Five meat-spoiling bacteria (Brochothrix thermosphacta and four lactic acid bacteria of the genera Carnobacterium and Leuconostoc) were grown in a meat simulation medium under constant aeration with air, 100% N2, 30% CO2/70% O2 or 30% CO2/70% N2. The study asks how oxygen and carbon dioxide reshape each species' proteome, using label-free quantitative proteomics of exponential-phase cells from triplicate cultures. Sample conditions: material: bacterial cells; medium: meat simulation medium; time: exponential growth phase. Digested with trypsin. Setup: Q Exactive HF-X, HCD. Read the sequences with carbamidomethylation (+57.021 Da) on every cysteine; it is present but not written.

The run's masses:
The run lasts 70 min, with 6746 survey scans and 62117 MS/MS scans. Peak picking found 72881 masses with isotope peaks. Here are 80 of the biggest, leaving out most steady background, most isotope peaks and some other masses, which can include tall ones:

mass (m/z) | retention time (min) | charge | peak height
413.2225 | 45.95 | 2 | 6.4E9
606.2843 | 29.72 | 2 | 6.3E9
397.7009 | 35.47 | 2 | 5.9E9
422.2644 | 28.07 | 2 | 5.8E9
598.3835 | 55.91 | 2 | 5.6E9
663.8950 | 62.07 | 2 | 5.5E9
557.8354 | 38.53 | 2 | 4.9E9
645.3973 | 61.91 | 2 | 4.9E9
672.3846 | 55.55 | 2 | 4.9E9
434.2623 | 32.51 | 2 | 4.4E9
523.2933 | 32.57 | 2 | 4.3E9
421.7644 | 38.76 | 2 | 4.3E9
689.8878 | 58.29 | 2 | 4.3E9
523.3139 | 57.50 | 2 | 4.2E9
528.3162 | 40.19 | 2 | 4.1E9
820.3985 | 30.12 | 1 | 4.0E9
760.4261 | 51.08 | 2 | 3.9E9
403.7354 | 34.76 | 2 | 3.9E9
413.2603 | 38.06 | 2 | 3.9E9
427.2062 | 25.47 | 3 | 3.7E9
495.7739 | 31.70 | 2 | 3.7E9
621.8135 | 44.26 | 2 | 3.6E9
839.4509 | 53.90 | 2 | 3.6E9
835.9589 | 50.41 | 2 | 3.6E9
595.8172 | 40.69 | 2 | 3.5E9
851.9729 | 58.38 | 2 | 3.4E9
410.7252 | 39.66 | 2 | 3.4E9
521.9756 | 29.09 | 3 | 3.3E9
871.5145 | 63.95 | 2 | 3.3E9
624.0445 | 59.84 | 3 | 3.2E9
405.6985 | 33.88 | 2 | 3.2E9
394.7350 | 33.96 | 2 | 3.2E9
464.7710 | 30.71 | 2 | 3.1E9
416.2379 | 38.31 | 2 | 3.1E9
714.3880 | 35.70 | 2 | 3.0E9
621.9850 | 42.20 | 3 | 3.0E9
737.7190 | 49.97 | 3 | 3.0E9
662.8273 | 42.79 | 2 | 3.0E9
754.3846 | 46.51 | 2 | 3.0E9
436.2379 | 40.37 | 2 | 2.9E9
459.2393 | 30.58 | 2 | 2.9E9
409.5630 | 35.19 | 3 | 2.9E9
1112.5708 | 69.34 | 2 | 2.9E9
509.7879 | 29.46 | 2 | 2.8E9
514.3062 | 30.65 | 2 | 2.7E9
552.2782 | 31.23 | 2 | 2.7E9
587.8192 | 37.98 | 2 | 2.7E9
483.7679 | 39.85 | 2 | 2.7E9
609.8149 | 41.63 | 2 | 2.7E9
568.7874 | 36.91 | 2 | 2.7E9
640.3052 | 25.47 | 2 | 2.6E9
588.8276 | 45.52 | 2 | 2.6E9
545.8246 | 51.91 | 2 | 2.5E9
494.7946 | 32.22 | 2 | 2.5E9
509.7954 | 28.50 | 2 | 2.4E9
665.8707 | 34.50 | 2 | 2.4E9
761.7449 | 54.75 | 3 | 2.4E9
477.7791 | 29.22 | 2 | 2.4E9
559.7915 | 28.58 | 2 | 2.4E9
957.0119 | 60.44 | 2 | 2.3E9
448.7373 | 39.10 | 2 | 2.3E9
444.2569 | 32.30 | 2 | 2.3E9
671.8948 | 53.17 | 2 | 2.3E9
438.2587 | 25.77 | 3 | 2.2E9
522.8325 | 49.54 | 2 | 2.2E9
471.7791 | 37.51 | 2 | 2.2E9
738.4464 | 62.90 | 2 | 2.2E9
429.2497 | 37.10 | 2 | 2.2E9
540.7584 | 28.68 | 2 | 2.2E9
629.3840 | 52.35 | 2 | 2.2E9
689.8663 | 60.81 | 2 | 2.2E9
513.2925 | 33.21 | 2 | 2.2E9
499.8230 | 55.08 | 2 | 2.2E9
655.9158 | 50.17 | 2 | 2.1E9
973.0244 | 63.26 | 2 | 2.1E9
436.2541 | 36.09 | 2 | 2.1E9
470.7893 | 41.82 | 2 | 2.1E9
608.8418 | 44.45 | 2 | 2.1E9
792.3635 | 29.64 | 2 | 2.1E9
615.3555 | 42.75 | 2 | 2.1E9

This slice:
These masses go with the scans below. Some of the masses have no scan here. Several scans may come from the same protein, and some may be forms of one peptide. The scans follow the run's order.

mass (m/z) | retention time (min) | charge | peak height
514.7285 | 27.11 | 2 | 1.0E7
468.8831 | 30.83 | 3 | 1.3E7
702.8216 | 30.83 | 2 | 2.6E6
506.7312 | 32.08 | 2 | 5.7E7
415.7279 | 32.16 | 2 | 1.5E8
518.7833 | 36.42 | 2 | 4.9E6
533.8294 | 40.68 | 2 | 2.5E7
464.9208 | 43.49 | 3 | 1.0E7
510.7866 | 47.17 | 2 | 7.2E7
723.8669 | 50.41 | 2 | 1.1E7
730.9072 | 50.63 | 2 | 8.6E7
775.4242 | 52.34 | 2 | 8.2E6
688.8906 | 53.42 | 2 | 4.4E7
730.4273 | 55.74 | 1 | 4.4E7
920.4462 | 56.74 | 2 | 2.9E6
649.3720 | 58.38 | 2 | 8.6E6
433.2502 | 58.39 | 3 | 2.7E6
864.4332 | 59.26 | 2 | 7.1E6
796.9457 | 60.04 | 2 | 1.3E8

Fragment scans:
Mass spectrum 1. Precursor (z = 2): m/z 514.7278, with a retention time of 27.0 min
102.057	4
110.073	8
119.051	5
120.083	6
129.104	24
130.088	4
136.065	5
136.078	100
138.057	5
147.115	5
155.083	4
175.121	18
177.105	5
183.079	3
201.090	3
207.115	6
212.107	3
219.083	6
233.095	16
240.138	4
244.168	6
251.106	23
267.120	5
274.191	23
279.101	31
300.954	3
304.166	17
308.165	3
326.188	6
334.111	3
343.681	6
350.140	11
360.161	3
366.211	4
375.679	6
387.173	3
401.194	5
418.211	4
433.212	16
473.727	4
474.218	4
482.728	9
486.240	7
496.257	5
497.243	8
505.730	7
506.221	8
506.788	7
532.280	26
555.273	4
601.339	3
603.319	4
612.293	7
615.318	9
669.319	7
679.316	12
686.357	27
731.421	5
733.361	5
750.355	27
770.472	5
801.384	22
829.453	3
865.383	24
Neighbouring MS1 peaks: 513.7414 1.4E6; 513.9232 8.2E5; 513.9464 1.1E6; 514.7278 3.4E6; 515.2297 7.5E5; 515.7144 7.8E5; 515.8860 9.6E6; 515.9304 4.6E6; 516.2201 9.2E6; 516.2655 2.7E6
Peptide call: YDAM[+15.9949]VEER (0.99)
From: ABC transporter ATP-binding protein/permease (MX635_11705, A0AAW8RHD1)
Labelled peaks:
y1 +R: 175.12
y2 +E: 304.17
y3 +E: 433.21
y4 +V: 532.28
y5 +M[+15.9949]: 679.32
y6 +A: 750.36
y6 2+: 375.68
y7 +D: 865.38
b2 +YD: 279.10
b3 +A: 350.14
y5-CH4SO: 615.32
y6-CH4SO: 686.36
y6-CH4SO 2+: 343.68
y7-CH4SO: 801.38
a2: 251.11
parent-CH4SO 2+: 482.73
internal AM[+15.9949]: 219.08
internal DAM[+15.9949]: 334.11
Imm-E: 102.06
Imm-Y: 136.08

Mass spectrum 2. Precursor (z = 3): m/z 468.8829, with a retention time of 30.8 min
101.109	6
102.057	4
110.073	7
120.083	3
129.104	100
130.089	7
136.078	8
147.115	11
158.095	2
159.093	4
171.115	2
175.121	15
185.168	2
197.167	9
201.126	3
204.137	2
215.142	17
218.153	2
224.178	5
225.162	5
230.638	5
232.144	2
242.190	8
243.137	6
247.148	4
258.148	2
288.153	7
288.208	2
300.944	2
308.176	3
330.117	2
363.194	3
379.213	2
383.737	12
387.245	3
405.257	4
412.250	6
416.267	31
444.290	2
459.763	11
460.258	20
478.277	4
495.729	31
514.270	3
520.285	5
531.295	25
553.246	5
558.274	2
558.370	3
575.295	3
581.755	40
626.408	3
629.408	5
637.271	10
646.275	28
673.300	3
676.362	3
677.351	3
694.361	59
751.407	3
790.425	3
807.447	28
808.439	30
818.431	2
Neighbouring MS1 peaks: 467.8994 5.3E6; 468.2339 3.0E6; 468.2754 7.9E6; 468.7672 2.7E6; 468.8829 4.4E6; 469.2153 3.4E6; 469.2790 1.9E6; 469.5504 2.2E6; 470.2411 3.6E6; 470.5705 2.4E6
Peptide call: IEGDGGWDDRER (0.99)
From: HD domain-containing protein (CKN69_08850, A0A2R7ZVI9)
Labelled peaks:
y1 +R: 175.12
y3 2+ +RE: 230.64
y4 +D: 575.30
y4 2+: 288.15
y8 2+: 495.73
y9 2+ +D: 553.25
y10 2+ +G: 581.76
y11 2+ +E: 646.28
b2 +IE: 243.14
y1-NH3: 158.10
y4-NH3: 558.27
y5-NH3: 673.30
y11-H2O 2+: 637.27
a2: 215.14
Imm-E: 102.06
Imm-W: 159.09

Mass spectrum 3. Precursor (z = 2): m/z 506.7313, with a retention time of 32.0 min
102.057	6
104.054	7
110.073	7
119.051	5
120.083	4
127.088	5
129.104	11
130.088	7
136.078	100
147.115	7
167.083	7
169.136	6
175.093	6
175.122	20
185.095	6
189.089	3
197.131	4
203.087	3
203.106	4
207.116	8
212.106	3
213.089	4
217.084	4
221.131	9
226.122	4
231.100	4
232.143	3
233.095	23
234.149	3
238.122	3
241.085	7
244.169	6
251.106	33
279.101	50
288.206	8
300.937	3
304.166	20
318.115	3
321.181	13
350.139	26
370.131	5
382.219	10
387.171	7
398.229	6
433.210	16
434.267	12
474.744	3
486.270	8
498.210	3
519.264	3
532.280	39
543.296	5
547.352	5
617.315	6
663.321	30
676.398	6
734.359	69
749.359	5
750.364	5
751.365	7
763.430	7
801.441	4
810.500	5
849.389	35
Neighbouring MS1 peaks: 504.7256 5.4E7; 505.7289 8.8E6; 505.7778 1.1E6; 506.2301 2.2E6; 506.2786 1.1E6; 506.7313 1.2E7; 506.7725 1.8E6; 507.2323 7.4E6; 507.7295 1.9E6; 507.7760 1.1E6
Compared with scan 1, this peptide measures about 15.99 Da lighter. Shared peaks include scan 1's b2, b3, y1, y2, y3 and y4. Shifted by that mass: scan 1's y5 to 663.32, y6 to 734.36, y7 to 849.39.
Peptide call: YDAMVEER (0.99)
From: ABC transporter ATP-binding protein/permease (MX635_11705, A0AAW8RHD1)
Labelled peaks:
y1 +R: 175.12
y2 +E: 304.17
y3 +E: 433.21
y4 +V: 532.28
y5 +M: 663.32
y6 +A: 734.36
y7 +D: 849.39
b2 +YD: 279.10
b3 +A: 350.14
a2: 251.11
internal AM-CO: 175.09
internal AM: 203.09
internal DAM: 318.12
Imm-E: 102.06
Imm-M: 104.05
Imm-Y: 136.08

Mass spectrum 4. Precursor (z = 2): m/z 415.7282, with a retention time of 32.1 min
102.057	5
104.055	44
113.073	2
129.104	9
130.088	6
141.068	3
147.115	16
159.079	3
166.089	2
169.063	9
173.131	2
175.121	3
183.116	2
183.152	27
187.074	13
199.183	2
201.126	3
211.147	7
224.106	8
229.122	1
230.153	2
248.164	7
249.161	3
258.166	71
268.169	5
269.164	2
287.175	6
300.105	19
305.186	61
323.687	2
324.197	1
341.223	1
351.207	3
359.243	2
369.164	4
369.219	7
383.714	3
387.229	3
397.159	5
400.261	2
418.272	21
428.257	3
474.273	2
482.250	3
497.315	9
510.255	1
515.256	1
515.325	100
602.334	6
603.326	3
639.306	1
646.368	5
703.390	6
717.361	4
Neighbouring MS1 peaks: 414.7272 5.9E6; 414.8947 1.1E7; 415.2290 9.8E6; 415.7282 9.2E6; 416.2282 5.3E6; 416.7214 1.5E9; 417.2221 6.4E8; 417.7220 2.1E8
Peptide call: IDGAGELR (0.60)
From: Carbohydrate ABC transporter permease (CKN69_04155, A0A2R7ZUC3), if the peptide is right
Labelled peaks:
y1 +R: 175.12
y4 +GEL: 474.27
y6 +GA: 602.33
y7 +D: 717.36
b2 +ID: 229.12
a2: 201.13
Imm-E: 102.06

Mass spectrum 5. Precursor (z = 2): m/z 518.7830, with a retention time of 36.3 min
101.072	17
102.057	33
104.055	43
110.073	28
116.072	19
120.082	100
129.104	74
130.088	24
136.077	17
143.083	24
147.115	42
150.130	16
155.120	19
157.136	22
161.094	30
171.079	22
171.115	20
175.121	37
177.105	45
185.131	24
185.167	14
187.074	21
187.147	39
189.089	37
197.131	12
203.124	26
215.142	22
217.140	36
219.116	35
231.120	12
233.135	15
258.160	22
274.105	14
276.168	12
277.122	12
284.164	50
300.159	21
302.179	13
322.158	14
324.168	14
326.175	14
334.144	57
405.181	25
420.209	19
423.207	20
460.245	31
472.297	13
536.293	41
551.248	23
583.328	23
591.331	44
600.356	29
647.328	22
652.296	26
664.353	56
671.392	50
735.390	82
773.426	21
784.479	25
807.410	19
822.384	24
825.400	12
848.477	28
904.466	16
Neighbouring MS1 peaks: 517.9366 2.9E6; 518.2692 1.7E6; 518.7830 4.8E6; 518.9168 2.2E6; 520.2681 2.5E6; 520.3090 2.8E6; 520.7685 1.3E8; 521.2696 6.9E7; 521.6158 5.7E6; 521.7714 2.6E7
Peptide call: STLAQLM[+15.9949]TR (0.99)
From: ABC transporter ATP-binding protein/permease (MX635_11705, A0AAW8RHD1)
Labelled peaks:
y1 +R: 175.12
y2 +T: 276.17
y3 +M[+15.9949]: 423.21
y4 +L: 536.29
y5 +Q: 664.35
y6 +A: 735.39
y7 +L: 848.48
b2 +ST: 189.09
b3 +L: 302.18
y2-H2O: 258.16
y4-CH4SO: 472.30
y5-CH4SO: 600.36
y5-NH3: 647.33
y5-NH3 2+: 324.17
y6-CH4SO: 671.39
y7-CH4SO: 784.48
b2-H2O: 171.08
b3-H2O: 284.16
a2: 161.09
Imm-Q: 101.07
Imm-M: 104.06

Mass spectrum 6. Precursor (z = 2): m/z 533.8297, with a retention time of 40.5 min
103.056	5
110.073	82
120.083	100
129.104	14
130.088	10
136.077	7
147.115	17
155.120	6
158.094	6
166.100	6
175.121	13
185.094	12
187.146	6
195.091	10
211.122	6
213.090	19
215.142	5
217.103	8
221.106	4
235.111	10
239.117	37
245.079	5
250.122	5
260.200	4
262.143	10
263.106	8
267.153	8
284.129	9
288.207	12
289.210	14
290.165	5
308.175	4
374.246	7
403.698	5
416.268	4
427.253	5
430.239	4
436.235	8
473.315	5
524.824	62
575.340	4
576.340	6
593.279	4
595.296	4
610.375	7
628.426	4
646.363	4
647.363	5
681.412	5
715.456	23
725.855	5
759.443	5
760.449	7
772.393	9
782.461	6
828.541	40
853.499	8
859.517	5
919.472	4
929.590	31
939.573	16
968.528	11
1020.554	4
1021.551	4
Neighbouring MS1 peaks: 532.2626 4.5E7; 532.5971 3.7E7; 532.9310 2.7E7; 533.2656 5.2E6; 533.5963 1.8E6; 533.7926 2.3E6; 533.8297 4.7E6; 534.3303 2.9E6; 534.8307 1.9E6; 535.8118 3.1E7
Peptide call: HTISLVLQR (0.98)
From: ABC transporter ATP-binding protein/permease (MX635_11705, A0AAW8RHD1)
Labelled peaks:
y1 +R: 175.12
y3 +LQ: 416.27
y5 +LV: 628.43
y6 +S: 715.46
y7 +I: 828.54
y8 +T: 929.59
b2 +HT: 239.12
y1-NH3: 158.09
b2-H2O: 221.11
a2: 211.12
parent-H2O 2+: 524.82
Imm-H: 110.07

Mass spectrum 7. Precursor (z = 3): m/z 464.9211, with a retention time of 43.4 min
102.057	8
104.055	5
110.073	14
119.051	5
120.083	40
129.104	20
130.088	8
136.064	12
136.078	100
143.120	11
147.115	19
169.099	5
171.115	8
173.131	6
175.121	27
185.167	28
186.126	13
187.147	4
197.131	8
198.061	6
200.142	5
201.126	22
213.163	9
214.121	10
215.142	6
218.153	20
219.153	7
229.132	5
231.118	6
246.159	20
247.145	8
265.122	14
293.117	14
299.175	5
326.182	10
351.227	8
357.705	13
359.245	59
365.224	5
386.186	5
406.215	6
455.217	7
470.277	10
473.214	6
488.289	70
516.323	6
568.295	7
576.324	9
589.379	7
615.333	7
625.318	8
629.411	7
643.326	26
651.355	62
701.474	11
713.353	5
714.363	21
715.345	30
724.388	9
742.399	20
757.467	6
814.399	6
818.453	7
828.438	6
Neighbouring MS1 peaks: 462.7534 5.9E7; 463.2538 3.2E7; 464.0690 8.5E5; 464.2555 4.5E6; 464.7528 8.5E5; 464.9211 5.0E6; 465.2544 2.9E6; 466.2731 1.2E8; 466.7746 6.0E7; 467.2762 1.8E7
Peptide call: FTHSLGVYEIAR (0.99)
From: HD domain-containing protein (CKN69_08850, A0A2R7ZVI9)
Labelled peaks:
y1 +R: 175.12
y2 +A: 246.16
y3 +I: 359.25
y4 +E: 488.29
y5 +Y: 651.36
y5 2+: 326.18
b3 +FTH: 386.19
b6 +SLG: 643.33
b7 +V: 742.40
y2-NH3: 229.13
y4-H2O: 470.28
b2-H2O: 231.12
b5-H2O: 568.30
b6-H2O: 625.32
b7-H2O: 724.39
a6: 615.33
internal LG-CO: 143.12
internal LG: 171.12
internal SL-CO: 173.13
internal SL: 201.13
internal YE-CO: 265.12
internal YE: 293.12
Imm-E: 102.06
Imm-H: 110.07
Imm-F: 120.08
Imm-Y: 136.08

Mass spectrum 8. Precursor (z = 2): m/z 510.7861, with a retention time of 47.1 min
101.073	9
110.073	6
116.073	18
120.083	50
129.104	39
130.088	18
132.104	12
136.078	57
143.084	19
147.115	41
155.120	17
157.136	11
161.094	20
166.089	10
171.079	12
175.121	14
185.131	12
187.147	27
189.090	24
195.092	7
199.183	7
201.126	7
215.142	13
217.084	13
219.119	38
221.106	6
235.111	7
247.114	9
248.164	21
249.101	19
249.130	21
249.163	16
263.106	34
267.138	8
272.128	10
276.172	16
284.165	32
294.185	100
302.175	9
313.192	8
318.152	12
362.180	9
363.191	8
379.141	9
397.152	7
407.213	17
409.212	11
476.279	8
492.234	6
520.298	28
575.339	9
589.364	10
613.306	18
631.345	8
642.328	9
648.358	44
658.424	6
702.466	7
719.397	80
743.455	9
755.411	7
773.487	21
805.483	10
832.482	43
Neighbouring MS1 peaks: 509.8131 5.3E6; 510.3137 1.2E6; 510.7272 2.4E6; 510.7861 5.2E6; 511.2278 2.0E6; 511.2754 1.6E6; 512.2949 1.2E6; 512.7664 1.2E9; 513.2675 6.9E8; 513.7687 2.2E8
Against scan 5, this peptide measures about 15.99 Da lighter. Recurring here: that scan's b2, b3, y1 and y2. Shifted by that mass: that scan's y3 to 407.21, y4 to 520.30, y5 to 648.36, y6 to 719.40, y7 to 832.48.
Peptide call: STLAQLMTR (0.99)
From: ABC transporter ATP-binding protein/permease (MX635_11705, A0AAW8RHD1)
Labelled peaks:
y1 +R: 175.12
y2 +T: 276.17
y3 +M: 407.21
y4 +L: 520.30
y5 +Q: 648.36
y6 +A: 719.40
y7 +L: 832.48
b2 +ST: 189.09
b3 +L: 302.18
b2-H2O: 171.08
b3-H2O: 284.17
a2: 161.09
internal LAQ: 313.19
Imm-Q: 101.07
Further peaks fit a co-eluting peptide: M[+15.9949]VAILLDTK, charge 2, m/z 510.30; its peaks: y1 147.12, b2 247.11, y2 248.16, b3 318.15, y3 363.19, y4 476.28, y5 589.36, y7 773.49

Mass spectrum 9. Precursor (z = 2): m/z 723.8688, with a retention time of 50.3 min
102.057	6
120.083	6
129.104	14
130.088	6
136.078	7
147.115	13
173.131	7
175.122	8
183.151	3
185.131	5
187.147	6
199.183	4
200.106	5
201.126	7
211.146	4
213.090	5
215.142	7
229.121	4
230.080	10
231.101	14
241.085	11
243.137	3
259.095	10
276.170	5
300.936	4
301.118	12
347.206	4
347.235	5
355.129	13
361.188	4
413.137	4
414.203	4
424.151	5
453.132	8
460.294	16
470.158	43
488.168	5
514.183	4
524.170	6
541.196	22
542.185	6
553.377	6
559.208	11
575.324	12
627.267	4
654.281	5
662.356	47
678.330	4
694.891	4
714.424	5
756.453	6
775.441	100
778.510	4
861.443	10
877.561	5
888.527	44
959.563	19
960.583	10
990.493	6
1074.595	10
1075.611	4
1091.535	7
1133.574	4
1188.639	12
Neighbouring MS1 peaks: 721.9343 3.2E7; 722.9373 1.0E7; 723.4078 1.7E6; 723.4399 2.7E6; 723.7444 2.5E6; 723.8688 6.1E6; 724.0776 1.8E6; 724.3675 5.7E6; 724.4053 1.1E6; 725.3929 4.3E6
Peptide call: EENDAILSDLATR (0.99)
From: HD domain-containing protein (CKN69_08850, A0A2R7ZVI9)
Labelled peaks:
y1 +R: 175.12
y2 +T: 276.17
y3 +A: 347.21
y4 +L: 460.29
y5 +D: 575.32
y6 +S: 662.36
y7 +L: 775.44
y8 +I: 888.53
y9 +A: 959.56
y10 +D: 1074.60
y11 +N: 1188.64
b2 +EE: 259.10
b4 +ND: 488.17
b5 +A: 559.21
b2-H2O: 241.09
b3-H2O: 355.13
b4-H2O: 470.16
b5-H2O: 541.20
b5-NH3: 542.19
b6-H2O: 654.28
a1: 102.06
a2: 231.10
internal LS-CO: 173.13
internal AI: 185.13
internal LS: 201.13
internal DL: 229.12
internal ND: 230.08
internal NDA: 301.12
internal NDAI: 414.20

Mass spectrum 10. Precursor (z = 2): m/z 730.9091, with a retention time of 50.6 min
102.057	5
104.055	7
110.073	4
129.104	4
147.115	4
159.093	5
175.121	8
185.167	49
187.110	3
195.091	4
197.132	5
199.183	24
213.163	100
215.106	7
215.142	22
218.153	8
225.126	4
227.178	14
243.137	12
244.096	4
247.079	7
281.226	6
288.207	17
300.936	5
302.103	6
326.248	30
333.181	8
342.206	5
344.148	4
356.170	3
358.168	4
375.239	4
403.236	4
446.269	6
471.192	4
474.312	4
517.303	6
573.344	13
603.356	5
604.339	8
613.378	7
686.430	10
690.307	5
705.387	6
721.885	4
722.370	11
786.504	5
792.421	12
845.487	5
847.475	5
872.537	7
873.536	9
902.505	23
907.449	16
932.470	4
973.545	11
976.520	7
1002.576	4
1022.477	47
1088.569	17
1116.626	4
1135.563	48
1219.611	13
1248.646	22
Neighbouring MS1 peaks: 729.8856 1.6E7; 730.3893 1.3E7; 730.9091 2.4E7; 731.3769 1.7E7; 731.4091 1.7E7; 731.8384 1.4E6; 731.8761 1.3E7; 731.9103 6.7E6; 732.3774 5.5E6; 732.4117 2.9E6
Peptide call: VLILDDSTSALDAK (0.99)
From: ABC transporter ATP-binding protein/permease (MX635_11705, A0AAW8RHD1)
Labelled peaks:
y1 +K: 147.12
y2 +A: 218.15
y3 +D: 333.18
y4 +L: 446.27
y5 +A: 517.30
y6 +S: 604.34
y7 +T: 705.39
y8 +S: 792.42
y9 +D: 907.45
y10 +D: 1022.48
y11 +L: 1135.56
y12 +I: 1248.65
b2 +VL: 213.16
b3 +I: 326.25
y1-H2O: 129.10
a2: 185.17
internal LI-CO: 199.18
internal LI: 227.18
internal ILD: 342.21
internal LDD: 344.15
Further peaks fit a co-eluting peptide: EIMDAGIEEVSIR, charge 2, m/z 731.38; its peaks: y1 175.12, b2 243.14, y2 288.21, y3 375.24, y4 474.31, y5 603.36, y7 845.49, y8 902.51, y9 973.55, y10 1088.57, y11 1219.61

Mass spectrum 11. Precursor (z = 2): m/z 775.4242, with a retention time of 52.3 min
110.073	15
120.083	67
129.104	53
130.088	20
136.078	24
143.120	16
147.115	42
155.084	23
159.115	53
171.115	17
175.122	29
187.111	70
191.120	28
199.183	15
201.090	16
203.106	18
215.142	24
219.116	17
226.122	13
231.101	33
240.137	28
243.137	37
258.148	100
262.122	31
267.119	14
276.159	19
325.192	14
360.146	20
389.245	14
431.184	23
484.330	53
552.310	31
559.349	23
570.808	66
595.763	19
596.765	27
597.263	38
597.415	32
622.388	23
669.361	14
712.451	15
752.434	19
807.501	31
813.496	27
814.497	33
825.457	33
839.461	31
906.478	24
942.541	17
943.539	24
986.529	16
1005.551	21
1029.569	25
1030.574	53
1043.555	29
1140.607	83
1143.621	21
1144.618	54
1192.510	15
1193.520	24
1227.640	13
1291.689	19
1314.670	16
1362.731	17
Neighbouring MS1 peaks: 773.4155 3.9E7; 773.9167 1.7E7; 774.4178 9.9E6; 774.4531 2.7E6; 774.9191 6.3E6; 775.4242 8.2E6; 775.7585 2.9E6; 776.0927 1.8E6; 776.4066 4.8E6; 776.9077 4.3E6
Peptide call: SVAFNSETDLPVIR picked at isotope +2 (0.90) / SVAFN[+0.9840]SETDLPVIR picked at isotope +1 (0.10)
From: HD domain-containing protein (CKN69_08850, A0A2R7ZVI9)
Labelled peaks (best match):
y1 +R: 175.12
y4 +PVI: 484.33
y5 +L: 597.42
y6 +D: 712.45
y7 +T: 813.50
y8 +E: 942.54
y9 +S: 1029.57
y10 +N: 1143.62
b2 +SV: 187.11
b3 +A: 258.15
b3-H2O: 240.14
a2: 159.12
Imm-F: 120.08
y7 iso1: 814.50
y8 iso1: 943.54
y9 iso1: 1030.57
y10 iso1: 1144.62

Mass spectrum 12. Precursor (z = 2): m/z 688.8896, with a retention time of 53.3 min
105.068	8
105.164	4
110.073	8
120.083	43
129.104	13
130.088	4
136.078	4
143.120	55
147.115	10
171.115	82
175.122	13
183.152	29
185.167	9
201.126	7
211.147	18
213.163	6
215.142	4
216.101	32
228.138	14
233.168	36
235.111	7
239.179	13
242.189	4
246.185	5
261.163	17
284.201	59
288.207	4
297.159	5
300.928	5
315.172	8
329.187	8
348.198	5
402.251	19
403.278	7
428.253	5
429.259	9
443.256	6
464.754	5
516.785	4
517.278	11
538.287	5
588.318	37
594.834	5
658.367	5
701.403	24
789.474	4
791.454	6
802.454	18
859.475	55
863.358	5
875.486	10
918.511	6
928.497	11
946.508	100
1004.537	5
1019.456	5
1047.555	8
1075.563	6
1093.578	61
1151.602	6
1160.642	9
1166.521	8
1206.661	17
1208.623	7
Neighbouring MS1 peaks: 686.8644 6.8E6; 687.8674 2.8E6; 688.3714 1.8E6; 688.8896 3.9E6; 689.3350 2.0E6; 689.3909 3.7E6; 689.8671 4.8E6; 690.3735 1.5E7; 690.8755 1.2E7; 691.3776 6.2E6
Peptide call: AVLFSGTIADNIR (0.99)
From: ABC transporter ATP-binding protein/permease (MX635_11705, A0AAW8RHD1)
Labelled peaks:
y1 +R: 175.12
y2 +I: 288.21
y3 +N: 402.25
y4 +D: 517.28
y5 +A: 588.32
y6 +I: 701.40
y7 +T: 802.45
y8 +G: 859.48
y9 +S: 946.51
y10 +F: 1093.58
y11 +L: 1206.66
b2 +AV: 171.12
b3 +L: 284.20
y9-H2O: 928.50
y9-H2O 2+: 464.75
y10-H2O: 1075.56
y10-H2O 2+: 538.29
y11-H2O 2+: 594.83
b7-H2O: 658.37
a2: 143.12
internal VL-CO: 185.17
internal VL: 213.16
internal TI: 215.14
internal NI: 228.14
internal LF-CO: 233.17
internal FS: 235.11
internal LF: 261.16
internal LFS: 348.20
Imm-F: 120.08

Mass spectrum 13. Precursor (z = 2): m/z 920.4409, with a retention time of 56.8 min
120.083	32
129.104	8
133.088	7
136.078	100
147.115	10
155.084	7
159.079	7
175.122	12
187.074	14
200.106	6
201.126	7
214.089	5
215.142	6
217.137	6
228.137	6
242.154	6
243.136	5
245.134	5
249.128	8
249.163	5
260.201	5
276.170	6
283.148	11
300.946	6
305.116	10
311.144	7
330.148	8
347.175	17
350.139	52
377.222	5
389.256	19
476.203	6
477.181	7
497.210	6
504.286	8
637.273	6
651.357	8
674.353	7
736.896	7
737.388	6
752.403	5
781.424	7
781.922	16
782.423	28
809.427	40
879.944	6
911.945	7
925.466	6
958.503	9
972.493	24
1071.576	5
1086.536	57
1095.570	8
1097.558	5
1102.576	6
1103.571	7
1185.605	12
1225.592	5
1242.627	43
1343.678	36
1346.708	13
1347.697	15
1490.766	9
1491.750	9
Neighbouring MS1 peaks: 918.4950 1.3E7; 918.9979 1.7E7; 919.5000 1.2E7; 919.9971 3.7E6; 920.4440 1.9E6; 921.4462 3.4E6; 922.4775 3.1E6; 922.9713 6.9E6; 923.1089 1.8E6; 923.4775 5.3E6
Peptide call: DAYFTGVNYGTFDLTR (0.99)
From: HD domain-containing protein (CKN69_08850, A0A2R7ZVI9)
Labelled peaks:
y1 +R: 175.12
y2 +T: 276.17
y3 +L: 389.26
y4 +D: 504.29
y5 +F: 651.36
y6 +T: 752.40
y7 +G: 809.43
y8 +Y: 972.49
y9 +N: 1086.54
y10 +V: 1185.61
y11 +G: 1242.63
y12 +T: 1343.68
b2 +DA: 187.07
b3 +Y: 350.14
b4 +F: 497.21
y11-NH3: 1225.59
b6-H2O: 637.27
a2: 159.08
internal LT: 215.14
internal FT: 249.13
internal YF-CO: 283.15
internal YF: 311.14
Imm-F: 120.08
Imm-Y: 136.08

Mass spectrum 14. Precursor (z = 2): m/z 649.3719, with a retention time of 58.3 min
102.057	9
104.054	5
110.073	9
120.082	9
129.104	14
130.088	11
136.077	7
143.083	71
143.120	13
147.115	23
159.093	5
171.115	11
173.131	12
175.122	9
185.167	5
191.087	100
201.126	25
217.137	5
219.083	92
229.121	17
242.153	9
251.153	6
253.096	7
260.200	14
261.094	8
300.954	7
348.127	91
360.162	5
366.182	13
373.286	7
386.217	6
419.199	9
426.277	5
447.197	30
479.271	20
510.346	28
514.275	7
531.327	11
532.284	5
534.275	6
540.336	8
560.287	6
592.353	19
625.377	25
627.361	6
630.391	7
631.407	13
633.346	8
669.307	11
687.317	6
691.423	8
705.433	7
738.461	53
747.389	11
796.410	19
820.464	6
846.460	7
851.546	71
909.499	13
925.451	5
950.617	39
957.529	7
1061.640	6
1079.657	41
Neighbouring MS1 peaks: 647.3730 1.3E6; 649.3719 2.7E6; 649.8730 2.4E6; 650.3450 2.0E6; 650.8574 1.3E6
Peptide call: SMEVILDHLLK (0.99)
From: HD domain-containing protein (CKN69_08850, A0A2R7ZVI9)
Labelled peaks:
y1 +K: 147.12
y2 +L: 260.20
y3 +L: 373.29
y4 +H: 510.35
y5 +D: 625.38
y6 +L: 738.46
y7 +I: 851.55
y7 2+: 426.28
y8 +V: 950.62
y9 +E: 1079.66
y9 2+: 540.34
b2 +SM: 219.08
b3 +E: 348.13
b4 +V: 447.20
b5 +I: 560.29
b8 +LDH: 925.45
y1-H2O: 129.10
y1-NH3: 130.09
y9-H2O: 1061.64
y9-H2O 2+: 531.33
a2: 191.09
a4: 419.20
a5: 532.28
internal EV-CO: 201.13
internal EV: 229.12
internal HL: 251.15
internal DH: 253.10
internal ME: 261.09
internal MEV: 360.16
internal LDH: 366.18
internal ILDH: 479.27
Imm-E: 102.06
Imm-M: 104.05
Imm-H: 110.07

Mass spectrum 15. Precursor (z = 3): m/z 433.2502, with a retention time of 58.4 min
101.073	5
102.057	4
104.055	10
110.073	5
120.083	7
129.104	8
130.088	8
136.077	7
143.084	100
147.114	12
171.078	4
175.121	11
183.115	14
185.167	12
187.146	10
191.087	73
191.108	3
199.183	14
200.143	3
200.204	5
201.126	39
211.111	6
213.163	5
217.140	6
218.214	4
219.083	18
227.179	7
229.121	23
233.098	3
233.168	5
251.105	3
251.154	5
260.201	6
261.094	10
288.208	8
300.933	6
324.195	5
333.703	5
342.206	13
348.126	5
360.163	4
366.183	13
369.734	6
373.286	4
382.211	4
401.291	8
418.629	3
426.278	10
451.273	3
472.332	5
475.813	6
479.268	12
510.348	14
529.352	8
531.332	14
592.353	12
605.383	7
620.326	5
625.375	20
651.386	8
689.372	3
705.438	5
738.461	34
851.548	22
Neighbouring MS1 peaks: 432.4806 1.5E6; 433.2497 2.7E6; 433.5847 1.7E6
Same neutral mass as scan 14, in a different charge state and at about the same time. Shared peaks include scan 14's y1, y2, y3, y4, y5, y6, y7 and y7 2+.
Peptide call: SMEVILDHLLK (0.99)
From: HD domain-containing protein (CKN69_08850, A0A2R7ZVI9)
Labelled peaks:
y1 +K: 147.11
y2 +L: 260.20
y3 +L: 373.29
y3 2+: 187.15
y4 +H: 510.35
y5 +D: 625.38
y6 +L: 738.46
y6 2+: 369.73
y7 +I: 851.55
y7 2+: 426.28
y8 2+ +V: 475.81
b2 +SM: 219.08
b3 +E: 348.13
y1-H2O: 129.10
y1-NH3: 130.09
y9-H2O 2+: 531.33
a2: 191.09
internal EVI-H2O: 324.20
internal EVI: 342.21
internal MEV: 360.16
internal LDH: 366.18
internal ILDH: 479.27
Imm-E: 102.06
Imm-M: 104.06
Imm-H: 110.07

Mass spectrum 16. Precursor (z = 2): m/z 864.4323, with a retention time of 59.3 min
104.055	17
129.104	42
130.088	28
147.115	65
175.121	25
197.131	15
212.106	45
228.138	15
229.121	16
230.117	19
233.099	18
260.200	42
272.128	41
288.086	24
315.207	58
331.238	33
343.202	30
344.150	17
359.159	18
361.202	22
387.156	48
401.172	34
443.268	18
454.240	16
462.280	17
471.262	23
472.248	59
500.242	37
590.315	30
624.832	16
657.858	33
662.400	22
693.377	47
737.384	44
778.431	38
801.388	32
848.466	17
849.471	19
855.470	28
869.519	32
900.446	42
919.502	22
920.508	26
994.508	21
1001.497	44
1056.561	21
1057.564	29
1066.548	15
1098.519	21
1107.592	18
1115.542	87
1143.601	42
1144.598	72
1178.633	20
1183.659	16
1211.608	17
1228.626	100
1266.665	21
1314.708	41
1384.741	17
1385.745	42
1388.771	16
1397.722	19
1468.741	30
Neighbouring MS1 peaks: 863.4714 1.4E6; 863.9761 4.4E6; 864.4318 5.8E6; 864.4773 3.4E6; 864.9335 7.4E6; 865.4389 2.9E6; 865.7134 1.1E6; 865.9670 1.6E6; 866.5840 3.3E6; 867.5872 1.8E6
Peptide call: LDDGVLNTYFTQWR (0.99)
From: HD domain-containing protein (CKN69_08850, A0A2R7ZVI9)
Labelled peaks:
y1 +R: 175.12
y2 +W: 361.20
y4 +TQ: 590.32
y5 +F: 737.38
y6 +Y: 900.45
y7 +T: 1001.50
y8 +N: 1115.54
y9 +L: 1228.63
b2 +LD: 229.12
b3 +D: 344.15
b4 +G: 401.17
b5 +V: 500.24
y8-NH3: 1098.52
y9-NH3: 1211.61
a5: 472.25
internal DGV: 272.13
internal DDG: 288.09
internal DDGV: 387.16

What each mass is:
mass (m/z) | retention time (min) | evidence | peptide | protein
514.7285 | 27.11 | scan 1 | YDAM[+15.9949]VEER | ABC transporter ATP-binding protein/permease (A0AAW8RHD1)
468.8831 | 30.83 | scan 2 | IEGDGGWDDRER | HD domain-containing protein (A0A2R7ZVI9)
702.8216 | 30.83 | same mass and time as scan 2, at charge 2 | IEGDGGWDDRER | HD domain-containing protein (A0A2R7ZVI9)
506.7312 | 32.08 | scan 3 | YDAMVEER | ABC transporter ATP-binding protein/permease (A0AAW8RHD1)
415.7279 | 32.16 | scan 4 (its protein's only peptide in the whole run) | IDGAGELR (uncertain) | Carbohydrate ABC transporter permease (A0A2R7ZUC3), if the peptide is right (rests on one peptide)
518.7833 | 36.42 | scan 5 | STLAQLM[+15.9949]TR | ABC transporter ATP-binding protein/permease (A0AAW8RHD1)
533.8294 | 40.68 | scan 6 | HTISLVLQR | ABC transporter ATP-binding protein/permease (A0AAW8RHD1)
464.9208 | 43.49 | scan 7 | FTHSLGVYEIAR | HD domain-containing protein (A0A2R7ZVI9)
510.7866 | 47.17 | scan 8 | STLAQLMTR | ABC transporter ATP-binding protein/permease (A0AAW8RHD1)
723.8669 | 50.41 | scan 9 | EENDAILSDLATR | HD domain-containing protein (A0A2R7ZVI9)
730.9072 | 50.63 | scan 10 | VLILDDSTSALDAK | ABC transporter ATP-binding protein/permease (A0AAW8RHD1)
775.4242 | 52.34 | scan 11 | SVAFNSETDLPVIR picked at isotope +2 | HD domain-containing protein (A0A2R7ZVI9)
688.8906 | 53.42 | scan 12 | AVLFSGTIADNIR | ABC transporter ATP-binding protein/permease (A0AAW8RHD1)
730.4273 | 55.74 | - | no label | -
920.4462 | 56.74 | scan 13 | DAYFTGVNYGTFDLTR | HD domain-containing protein (A0A2R7ZVI9)
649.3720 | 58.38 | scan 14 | SMEVILDHLLK | HD domain-containing protein (A0A2R7ZVI9)
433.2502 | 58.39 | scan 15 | SMEVILDHLLK | HD domain-containing protein (A0A2R7ZVI9)
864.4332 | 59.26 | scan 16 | LDDGVLNTYFTQWR | HD domain-containing protein (A0A2R7ZVI9)
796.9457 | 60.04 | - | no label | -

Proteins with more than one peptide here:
- Scans 1, 3, 5, 6, 8, 10 and 12: 5 peptides of ABC transporter ATP-binding protein/permease (MX635_11705, A0AAW8RHD1). These scans cover residues 371-379, 405-426, 457-464 and 488-501 of its 575 residues.
- Scans 2, 7, 9, 11, 13, 14, 15 and 16: 7 peptides of HD domain-containing protein (CKN69_08850, A0A2R7ZVI9). These scans cover residues 65-76, 90-101, 192-207, 251-261, 297-323 and 332-345 of its 463 residues.